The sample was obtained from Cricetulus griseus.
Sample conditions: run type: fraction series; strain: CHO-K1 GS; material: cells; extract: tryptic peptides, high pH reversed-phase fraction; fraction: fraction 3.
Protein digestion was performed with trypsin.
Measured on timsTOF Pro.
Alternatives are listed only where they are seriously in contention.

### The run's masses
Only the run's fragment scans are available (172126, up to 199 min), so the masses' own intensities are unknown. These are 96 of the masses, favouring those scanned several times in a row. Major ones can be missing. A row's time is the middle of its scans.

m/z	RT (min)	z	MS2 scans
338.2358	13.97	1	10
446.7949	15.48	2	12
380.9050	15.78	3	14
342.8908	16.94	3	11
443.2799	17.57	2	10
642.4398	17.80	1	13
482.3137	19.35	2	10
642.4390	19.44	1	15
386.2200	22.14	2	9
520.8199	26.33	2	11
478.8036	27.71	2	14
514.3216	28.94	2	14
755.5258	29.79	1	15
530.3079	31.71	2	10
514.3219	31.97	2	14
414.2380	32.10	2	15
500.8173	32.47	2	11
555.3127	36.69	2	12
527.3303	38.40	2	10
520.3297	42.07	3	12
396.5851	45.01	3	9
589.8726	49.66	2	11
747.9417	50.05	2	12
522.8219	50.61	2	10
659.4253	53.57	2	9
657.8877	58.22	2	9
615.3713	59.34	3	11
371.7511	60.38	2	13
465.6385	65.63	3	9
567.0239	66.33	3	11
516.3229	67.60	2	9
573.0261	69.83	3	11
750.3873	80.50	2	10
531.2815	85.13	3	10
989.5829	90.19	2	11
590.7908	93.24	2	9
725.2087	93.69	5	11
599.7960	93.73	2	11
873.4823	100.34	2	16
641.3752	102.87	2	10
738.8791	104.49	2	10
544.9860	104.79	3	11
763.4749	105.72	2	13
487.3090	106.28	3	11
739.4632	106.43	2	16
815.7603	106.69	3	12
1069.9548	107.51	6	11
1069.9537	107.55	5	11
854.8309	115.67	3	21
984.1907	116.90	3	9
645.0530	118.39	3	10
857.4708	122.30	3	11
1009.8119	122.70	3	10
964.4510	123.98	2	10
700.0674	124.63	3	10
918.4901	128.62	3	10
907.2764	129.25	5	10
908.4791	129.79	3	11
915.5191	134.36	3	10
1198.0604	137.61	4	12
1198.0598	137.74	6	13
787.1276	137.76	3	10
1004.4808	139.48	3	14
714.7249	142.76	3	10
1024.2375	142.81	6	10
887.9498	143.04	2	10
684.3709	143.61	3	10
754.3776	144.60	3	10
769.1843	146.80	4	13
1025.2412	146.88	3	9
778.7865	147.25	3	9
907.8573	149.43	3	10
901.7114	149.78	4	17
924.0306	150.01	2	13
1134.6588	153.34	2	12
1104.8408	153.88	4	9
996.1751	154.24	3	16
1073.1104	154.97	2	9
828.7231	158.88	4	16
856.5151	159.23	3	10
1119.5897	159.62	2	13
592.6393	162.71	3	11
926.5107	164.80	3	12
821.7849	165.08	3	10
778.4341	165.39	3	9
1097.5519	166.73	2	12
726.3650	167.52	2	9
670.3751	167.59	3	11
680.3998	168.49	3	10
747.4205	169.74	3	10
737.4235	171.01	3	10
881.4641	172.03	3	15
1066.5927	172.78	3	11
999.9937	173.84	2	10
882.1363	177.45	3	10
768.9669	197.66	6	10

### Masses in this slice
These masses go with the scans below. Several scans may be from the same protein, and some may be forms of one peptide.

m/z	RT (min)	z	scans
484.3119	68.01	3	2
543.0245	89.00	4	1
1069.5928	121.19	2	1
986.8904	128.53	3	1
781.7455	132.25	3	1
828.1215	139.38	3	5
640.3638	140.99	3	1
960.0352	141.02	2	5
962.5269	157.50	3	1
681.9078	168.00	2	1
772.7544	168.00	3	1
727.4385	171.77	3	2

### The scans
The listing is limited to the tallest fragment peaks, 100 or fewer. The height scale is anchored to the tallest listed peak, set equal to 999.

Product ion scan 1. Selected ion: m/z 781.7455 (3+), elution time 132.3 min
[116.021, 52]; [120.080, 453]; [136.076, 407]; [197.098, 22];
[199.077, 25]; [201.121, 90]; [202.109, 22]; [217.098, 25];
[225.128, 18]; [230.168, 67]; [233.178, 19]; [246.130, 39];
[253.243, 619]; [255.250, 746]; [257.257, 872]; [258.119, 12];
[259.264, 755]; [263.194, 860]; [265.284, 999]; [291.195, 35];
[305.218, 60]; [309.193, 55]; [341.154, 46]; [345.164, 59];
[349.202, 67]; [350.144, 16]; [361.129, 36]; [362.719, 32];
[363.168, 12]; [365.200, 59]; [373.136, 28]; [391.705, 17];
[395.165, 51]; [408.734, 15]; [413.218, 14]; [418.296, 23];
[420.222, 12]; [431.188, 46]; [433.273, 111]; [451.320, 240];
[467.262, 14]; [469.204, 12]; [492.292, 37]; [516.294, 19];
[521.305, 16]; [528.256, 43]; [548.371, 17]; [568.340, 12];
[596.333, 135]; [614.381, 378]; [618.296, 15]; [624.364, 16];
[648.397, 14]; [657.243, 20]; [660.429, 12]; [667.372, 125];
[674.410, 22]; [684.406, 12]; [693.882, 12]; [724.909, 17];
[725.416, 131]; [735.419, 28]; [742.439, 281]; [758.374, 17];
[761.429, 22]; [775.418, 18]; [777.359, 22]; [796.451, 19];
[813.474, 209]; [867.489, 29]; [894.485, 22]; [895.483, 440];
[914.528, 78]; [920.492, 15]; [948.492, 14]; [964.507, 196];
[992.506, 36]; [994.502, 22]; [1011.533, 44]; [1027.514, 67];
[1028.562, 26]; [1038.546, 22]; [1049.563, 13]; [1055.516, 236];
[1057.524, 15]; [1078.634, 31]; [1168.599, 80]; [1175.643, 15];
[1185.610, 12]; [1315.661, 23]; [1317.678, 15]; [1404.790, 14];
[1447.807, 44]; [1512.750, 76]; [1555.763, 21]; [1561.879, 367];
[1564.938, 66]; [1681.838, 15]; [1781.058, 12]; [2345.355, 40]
ID: [TMTpro]-QYADIC[Carbamidomethyl]LFNTAQYK[TMTpro] 99%
Protein: Beta-arrestin-1 (Arrb1, A0A9J7JK29)
Assignments: 120.080 -> immonium F | 895.483 -> b5 | 136.076 -> immonium Y | 614.381 -> y2 | 742.439 -> y3 | 451.320 -> y1 | 1055.516 -> b6 | 813.474 -> y4 | 596.333 -> b2 | 725.416 -> y3-NH3 | 667.372 -> b3 | 433.273 -> b1 | 1168.599 -> b7 | 914.528 -> y5 | 1512.750 -> b10-H2O | 1027.514 -> a6 | 1011.533 -> y6-NH3 | 867.489 -> a5 | 1028.562 -> y6 | 1315.661 -> b8 | 796.451 -> y4-NH3 | 1175.643 -> y7 | 363.168 -> int. FNT | 568.340 -> a2

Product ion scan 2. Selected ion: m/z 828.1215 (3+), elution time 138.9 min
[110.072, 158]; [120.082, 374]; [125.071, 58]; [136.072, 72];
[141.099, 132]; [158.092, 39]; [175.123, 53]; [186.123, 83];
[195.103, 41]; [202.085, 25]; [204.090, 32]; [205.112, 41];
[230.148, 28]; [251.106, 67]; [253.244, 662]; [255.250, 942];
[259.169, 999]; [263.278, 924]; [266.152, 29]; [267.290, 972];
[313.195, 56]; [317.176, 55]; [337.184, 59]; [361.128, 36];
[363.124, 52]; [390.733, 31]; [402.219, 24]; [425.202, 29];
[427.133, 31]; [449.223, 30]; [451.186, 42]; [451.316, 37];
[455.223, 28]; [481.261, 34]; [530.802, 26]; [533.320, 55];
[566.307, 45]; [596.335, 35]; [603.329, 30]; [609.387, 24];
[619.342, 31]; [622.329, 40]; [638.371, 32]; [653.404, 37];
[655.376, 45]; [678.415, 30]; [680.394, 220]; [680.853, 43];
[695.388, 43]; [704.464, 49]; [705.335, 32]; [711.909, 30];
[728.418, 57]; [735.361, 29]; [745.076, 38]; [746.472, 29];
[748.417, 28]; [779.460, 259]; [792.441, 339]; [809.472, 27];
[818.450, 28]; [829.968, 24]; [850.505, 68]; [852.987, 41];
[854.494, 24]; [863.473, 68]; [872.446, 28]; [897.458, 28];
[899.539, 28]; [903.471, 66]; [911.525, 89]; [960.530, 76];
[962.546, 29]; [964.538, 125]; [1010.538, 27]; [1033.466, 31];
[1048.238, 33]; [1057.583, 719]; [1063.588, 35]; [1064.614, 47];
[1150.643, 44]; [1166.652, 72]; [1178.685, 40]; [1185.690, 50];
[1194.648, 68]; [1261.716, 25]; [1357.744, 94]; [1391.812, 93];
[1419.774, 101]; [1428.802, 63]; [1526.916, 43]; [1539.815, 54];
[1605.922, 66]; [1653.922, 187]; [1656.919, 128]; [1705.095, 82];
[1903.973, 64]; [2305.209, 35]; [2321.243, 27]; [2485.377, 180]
ID: [TMTpro]-DLFVANVQSFPPAPEDK[TMTpro] 99%
Protein: Beta-arrestin-1 (Arrb1, A0A9J7JK29)
Assignments: 1057.583 -> y7 | 120.082 -> immonium F | 792.441 -> y4 | 779.460 -> b4 | 680.394 -> b3 | 964.538 -> b6 | 960.530 -> y6 | 850.505 -> b5 | 863.473 -> y5 | 533.320 -> b2 | 695.388 -> y3 | 451.316 -> y1

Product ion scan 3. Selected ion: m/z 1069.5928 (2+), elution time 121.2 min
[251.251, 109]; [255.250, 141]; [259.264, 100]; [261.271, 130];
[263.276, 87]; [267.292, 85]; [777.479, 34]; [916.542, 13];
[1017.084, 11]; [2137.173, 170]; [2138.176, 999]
ID: [TMTpro]-GDINVLLC[Carbamidomethyl]GDPGTAK[TMTpro] 60%; other 40%
Protein: DNA replication licensing factor MCM2 (Mcm2, G3H7V9), if the peptide is right
Assignments: 2138.176 -> p | 777.479 -> y5 | 916.542 -> b6

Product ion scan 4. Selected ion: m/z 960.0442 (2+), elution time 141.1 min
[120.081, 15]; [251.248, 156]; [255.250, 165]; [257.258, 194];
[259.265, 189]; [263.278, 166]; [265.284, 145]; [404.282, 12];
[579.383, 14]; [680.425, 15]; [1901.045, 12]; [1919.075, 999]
ID: [TMTpro]-VMLESFIDTQK[TMTpro] 90%
Protein: DNA replication licensing factor MCM2 (Mcm2, G3H7V9)
Assignments: 1919.075 -> p | 680.425 -> y3 | 120.081 -> immonium F | 579.383 -> y2 | 404.282 -> b1

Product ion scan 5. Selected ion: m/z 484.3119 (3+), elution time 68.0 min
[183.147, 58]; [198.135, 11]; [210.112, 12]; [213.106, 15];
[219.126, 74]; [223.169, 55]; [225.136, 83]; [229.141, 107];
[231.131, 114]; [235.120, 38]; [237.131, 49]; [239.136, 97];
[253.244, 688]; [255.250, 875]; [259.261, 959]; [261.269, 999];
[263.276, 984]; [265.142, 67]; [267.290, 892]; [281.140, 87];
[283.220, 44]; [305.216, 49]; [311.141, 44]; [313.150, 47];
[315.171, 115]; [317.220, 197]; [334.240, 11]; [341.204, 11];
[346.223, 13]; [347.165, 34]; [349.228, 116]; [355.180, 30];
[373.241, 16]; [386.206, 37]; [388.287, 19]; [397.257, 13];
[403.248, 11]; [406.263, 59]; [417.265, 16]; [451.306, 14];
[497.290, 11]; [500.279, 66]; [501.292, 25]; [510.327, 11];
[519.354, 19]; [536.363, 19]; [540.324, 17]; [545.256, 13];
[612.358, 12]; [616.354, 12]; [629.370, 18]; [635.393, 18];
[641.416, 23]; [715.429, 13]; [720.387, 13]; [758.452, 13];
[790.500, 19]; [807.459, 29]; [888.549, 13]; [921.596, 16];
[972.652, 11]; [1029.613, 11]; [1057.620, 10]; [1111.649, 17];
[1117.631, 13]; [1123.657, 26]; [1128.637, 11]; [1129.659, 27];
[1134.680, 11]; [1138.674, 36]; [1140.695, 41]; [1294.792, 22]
ID: not identified

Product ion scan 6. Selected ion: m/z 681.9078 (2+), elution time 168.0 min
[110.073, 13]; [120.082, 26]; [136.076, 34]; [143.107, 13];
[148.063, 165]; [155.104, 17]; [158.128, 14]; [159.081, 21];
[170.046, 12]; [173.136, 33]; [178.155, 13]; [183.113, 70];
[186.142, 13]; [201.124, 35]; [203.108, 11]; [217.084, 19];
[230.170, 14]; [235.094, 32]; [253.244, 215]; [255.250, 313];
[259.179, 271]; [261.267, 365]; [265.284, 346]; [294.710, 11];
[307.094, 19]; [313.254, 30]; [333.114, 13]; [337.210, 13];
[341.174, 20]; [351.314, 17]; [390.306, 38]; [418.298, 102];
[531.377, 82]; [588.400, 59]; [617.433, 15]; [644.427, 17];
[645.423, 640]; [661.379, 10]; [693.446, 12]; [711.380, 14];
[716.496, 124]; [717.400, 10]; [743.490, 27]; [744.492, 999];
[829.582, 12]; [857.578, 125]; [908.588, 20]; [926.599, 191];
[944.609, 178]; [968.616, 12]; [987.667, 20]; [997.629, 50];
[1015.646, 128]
ID: [TMTpro]-ILGGVISAISE 99%
Protein: Calpain, small subunit 1 (A0A8C2MLT8)
Assignments: 744.492 -> b5 | 645.423 -> b4 | 926.599 -> b7-H2O | 944.609 -> b7 | 148.063 -> y1 | 1015.646 -> b8 | 857.578 -> b6 | 716.496 -> a5 | 418.298 -> b1 | 531.377 -> b2 | 183.113 -> int. IS-H2O | 588.400 -> b3 | 997.629 -> b8-H2O | 390.306 -> a1 | 201.124 -> int. IS | 235.094 -> y2 | 217.084 -> y2-H2O | 617.433 -> a4 | 829.582 -> a6

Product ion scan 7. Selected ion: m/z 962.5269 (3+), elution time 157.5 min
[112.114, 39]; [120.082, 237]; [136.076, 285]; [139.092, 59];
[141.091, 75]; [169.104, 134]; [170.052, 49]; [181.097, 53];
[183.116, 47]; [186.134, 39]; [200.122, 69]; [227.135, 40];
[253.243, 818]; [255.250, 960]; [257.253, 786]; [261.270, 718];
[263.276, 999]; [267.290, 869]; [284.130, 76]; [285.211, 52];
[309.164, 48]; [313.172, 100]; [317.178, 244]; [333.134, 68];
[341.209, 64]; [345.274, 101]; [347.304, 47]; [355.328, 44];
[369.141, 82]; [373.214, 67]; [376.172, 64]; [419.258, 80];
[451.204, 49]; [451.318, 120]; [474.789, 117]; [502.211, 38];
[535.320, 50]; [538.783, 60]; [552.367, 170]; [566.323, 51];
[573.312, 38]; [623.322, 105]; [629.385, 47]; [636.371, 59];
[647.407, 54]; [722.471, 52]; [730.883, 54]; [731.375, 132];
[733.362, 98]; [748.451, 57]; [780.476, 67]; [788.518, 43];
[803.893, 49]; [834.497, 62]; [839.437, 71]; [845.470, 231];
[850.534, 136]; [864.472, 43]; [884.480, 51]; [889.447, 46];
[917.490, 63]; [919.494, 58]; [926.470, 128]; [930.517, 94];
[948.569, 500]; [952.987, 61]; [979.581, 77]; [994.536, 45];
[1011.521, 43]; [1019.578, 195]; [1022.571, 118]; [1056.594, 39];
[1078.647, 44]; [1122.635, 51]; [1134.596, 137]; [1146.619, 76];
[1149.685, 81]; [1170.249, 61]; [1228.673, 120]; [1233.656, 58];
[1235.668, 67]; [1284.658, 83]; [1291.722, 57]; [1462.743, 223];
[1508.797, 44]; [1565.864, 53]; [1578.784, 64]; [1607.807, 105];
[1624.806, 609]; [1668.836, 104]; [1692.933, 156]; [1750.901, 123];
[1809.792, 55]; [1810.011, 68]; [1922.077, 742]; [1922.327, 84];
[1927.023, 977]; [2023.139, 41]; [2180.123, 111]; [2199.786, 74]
ID: [TMTpro]-QTITDGVDVNNYLSLPADLTK[TMTpro] 99%
Protein: Rap guanine nucleotide exchange factor 6 isoform X10 (Rapgef6, A0A9J7H4E5)
Assignments: 1624.806 -> b12 | 948.569 -> y6 | 136.076 -> immonium Y | 845.470 -> b5-H2O | 1019.578 -> b7 | 552.367 -> y2 | 1134.596 -> b8 | 451.318 -> y1 | 474.789 -> y6++ | 1607.807 -> b12-NH3 | 780.476 -> y4 | 834.497 -> y5-NH3 | 1233.656 -> b9 | 748.451 -> b4 | 647.407 -> b3 | 566.323 -> y8-NH3++ | 629.385 -> b3-H2O | 2023.139 -> y16

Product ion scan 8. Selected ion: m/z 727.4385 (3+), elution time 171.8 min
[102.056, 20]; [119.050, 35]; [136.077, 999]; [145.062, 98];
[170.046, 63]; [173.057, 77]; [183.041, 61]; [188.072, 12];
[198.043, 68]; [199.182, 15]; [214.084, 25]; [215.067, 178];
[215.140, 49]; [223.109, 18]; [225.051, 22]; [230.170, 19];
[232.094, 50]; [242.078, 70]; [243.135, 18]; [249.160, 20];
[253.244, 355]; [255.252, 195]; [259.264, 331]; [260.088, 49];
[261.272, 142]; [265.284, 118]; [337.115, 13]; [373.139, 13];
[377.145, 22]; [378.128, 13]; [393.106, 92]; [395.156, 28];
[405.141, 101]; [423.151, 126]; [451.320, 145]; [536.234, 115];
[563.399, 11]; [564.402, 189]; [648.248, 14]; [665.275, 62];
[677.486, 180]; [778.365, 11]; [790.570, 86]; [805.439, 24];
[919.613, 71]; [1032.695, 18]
ID: [TMTpro]-ASVENLLTEIEILK[TMTpro] 90%
Protein: Serine/threonine-protein kinase ULK3 (H671_4g12563, A0A061I775)
Assignments: 564.402 -> y2 | 677.486 -> y3 | 451.320 -> y1 | 919.613 -> y5 | 805.439 -> b5 | 102.056 -> immonium E

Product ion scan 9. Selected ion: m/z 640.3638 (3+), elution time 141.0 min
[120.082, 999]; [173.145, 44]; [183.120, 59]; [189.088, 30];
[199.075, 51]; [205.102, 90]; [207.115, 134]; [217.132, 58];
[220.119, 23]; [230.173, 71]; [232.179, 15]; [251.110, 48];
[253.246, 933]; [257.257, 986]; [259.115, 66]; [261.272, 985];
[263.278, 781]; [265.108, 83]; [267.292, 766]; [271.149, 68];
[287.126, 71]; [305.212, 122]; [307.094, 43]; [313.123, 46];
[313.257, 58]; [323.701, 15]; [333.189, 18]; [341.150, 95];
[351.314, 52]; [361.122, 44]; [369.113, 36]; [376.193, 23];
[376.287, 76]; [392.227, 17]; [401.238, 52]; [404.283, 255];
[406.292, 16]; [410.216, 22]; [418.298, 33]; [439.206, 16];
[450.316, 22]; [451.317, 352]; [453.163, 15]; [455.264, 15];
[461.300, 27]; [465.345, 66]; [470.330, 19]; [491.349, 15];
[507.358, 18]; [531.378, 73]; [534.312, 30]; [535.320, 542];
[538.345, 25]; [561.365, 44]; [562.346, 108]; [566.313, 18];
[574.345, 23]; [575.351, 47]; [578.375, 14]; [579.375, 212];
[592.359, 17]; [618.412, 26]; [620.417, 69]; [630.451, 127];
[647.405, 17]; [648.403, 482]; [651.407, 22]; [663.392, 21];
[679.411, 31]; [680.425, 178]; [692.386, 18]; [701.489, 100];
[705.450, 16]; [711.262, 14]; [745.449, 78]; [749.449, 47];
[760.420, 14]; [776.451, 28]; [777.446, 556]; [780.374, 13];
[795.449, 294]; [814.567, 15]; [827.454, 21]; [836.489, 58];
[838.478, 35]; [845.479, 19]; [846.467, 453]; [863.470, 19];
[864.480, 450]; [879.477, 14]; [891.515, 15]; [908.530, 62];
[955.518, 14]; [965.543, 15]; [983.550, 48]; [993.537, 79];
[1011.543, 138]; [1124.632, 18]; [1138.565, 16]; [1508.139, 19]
Same neutral mass as scan 4, at another charge and at about the same time. Recurring here: that scan's b1, y2 and y3.
ID: [TMTpro]-VMLESFIDTQK[TMTpro] 99%
Protein: DNA replication licensing factor MCM2 (Mcm2, G3H7V9)
Assignments: 120.082 -> immonium F | 777.446 -> b4 | 535.320 -> b2 | 648.403 -> b3 | 846.467 -> b5-H2O | 864.480 -> b5 | 451.317 -> y1 | 795.449 -> y4 | 404.283 -> b1 | 579.375 -> y2 | 680.425 -> y3 | 1011.543 -> b6 | 305.212 -> tag ion | 562.346 -> y2-NH3 | 993.537 -> b6-H2O | 376.287 -> a1 | 908.530 -> y5 | 983.550 -> a6 | 749.449 -> a4 | 561.365 -> y2-H2O | 663.392 -> y3-NH3 | 1124.632 -> b7

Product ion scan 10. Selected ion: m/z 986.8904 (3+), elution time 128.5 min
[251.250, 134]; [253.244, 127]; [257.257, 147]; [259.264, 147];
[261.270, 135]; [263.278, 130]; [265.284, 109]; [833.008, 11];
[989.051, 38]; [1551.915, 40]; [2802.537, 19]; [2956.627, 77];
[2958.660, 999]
ID: [TMTpro]-FGAQQDTIEIPEK[TMTpro]DLVDK[TMTpro] 60%; other 40%
Protein: DNA replication licensing factor MCM2 (Mcm2, G3H7V9), if the peptide is right
Assignments: 2958.660 -> p | 1551.915 -> y8 | 833.008 -> y9++

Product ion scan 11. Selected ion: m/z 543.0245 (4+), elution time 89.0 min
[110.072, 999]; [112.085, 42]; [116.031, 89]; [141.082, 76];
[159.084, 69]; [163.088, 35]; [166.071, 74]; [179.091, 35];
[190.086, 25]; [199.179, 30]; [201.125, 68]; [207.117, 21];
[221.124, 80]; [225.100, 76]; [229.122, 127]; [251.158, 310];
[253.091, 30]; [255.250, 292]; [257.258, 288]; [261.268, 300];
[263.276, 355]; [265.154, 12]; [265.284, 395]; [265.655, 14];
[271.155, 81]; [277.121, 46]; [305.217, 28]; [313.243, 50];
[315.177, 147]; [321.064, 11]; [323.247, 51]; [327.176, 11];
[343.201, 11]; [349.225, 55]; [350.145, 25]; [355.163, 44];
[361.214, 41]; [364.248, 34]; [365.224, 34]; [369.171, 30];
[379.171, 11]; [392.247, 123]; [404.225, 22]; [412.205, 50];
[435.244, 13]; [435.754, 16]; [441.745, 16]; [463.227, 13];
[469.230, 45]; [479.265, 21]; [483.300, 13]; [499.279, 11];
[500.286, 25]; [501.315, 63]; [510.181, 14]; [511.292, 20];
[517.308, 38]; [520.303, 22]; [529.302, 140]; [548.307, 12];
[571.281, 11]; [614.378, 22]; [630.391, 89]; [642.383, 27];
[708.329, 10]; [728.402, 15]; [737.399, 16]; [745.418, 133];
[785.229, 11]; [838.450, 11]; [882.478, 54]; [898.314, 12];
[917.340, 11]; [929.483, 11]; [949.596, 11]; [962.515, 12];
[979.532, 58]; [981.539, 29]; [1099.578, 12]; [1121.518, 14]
ID: [TMTpro]-SHLLDC[Carbamidomethyl]C[Carbamidomethyl]PHDILAGTR 99%
Protein: RNA-binding protein Luc7-like 1 isoform X2 (Luc7l, A0A9J7GAC8)
Assignments: 110.072 -> immonium H | 315.177 -> y3-H2O | 529.302 -> b2 | 745.418 -> y7 | 392.247 -> b1 | 630.391 -> y6 | 501.315 -> a2 | 979.532 -> y9 | 882.478 -> y8 | 112.085 -> immonium R-NH3 | 517.308 -> y5 | 364.248 -> a1 | 642.383 -> b3 | 500.286 -> y5-NH3 | 350.145 -> int. PHD | 404.225 -> y4 | 511.292 -> b2-H2O | 441.745 -> y8++ | 435.754 -> b5++ | 728.402 -> y7-NH3 | 463.227 -> int. PHDI | 962.515 -> y9-NH3 | 265.154 -> b2++ | 327.176 -> y9+++

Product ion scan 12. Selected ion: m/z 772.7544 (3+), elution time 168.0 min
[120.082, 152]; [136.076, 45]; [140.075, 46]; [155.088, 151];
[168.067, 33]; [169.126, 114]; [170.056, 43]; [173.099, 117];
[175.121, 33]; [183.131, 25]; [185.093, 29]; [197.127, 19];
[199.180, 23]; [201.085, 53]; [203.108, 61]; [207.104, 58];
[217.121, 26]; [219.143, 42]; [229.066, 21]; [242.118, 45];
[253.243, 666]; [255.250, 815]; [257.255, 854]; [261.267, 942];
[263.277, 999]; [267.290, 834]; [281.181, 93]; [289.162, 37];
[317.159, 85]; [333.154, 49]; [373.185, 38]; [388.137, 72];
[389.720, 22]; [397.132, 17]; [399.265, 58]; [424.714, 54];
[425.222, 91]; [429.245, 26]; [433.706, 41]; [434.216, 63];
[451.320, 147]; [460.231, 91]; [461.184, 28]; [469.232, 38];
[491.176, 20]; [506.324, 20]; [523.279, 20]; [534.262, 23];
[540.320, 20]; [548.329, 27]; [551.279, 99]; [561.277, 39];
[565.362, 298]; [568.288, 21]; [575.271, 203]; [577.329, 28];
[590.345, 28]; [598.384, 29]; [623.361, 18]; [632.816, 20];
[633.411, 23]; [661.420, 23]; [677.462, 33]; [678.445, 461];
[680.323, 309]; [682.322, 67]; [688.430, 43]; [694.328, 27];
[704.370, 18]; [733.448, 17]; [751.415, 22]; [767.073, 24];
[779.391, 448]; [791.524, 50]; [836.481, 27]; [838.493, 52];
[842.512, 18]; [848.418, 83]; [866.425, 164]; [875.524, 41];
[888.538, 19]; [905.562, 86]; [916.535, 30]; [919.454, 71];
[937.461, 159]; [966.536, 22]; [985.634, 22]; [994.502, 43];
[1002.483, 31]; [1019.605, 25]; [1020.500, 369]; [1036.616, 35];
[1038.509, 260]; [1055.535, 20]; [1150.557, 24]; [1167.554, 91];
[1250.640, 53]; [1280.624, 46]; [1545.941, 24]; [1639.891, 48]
ID: [TMTpro]-DMEVSATELMNILNK[TMTpro] 99%
Protein: Calpain, small subunit 1 (A0A8C2MLT8)
Assignments: 678.445 -> y3 | 779.391 -> b4 | 1020.500 -> b7-H2O | 680.323 -> b3 | 565.362 -> y2 | 1038.509 -> b7 | 866.425 -> b5 | 937.461 -> b6 | 451.320 -> y1 | 551.279 -> b2 | 1167.554 -> b8 | 905.562 -> y5 | 848.418 -> b5-H2O | 919.454 -> b6-H2O | 791.524 -> y4 | 1280.624 -> b9 | 1036.616 -> y6 | 548.329 -> y2-NH3 | 767.073 -> p-NH3+++ | 661.420 -> y3-NH3 | 523.279 -> a2 | 888.538 -> y5-NH3

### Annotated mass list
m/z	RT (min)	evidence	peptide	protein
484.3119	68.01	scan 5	not assigned	-
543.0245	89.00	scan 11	[TMTpro]-SHLLDC[Carbamidomethyl]C[Carbamidomethyl]PHDILAGTR	Luc7l
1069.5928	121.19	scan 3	[TMTpro]-GDINVLLC[Carbamidomethyl]GDPGTAK[TMTpro] (uncertain)	Mcm2, if the peptide is right
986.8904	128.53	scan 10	[TMTpro]-FGAQQDTIEIPEK[TMTpro]DLVDK[TMTpro] (uncertain)	Mcm2, if the peptide is right
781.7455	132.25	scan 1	[TMTpro]-QYADIC[Carbamidomethyl]LFNTAQYK[TMTpro]	Arrb1
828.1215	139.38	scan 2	[TMTpro]-DLFVANVQSFPPAPEDK[TMTpro]	Arrb1
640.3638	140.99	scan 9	[TMTpro]-VMLESFIDTQK[TMTpro]	Mcm2
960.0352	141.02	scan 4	[TMTpro]-VMLESFIDTQK[TMTpro]	Mcm2
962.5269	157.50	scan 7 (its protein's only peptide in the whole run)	[TMTpro]-QTITDGVDVNNYLSLPADLTK[TMTpro]	Rapgef6 (rests on one peptide)
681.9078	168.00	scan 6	[TMTpro]-ILGGVISAISE	Calpain, small subunit 1 (A0A8C2MLT8)
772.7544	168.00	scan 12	[TMTpro]-DMEVSATELMNILNK[TMTpro]	Calpain, small subunit 1 (A0A8C2MLT8)
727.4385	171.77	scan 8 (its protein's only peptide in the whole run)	[TMTpro]-ASVENLLTEIEILK[TMTpro]	Serine/threonine-protein kinase ULK3 (A0A061I775) (rests on one peptide)

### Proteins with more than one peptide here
- Scans 1 and 2: 2 peptides of Beta-arrestin-1 (Arrb1, A0A9J7JK29). These scans cover residues 90-106 and 249-262 of its 430 residues.
- Scans 6 and 12: 2 peptides of Calpain, small subunit 1 (A0A8C2MLT8). These scans cover residues 66-76 and 117-131 of its 273 residues.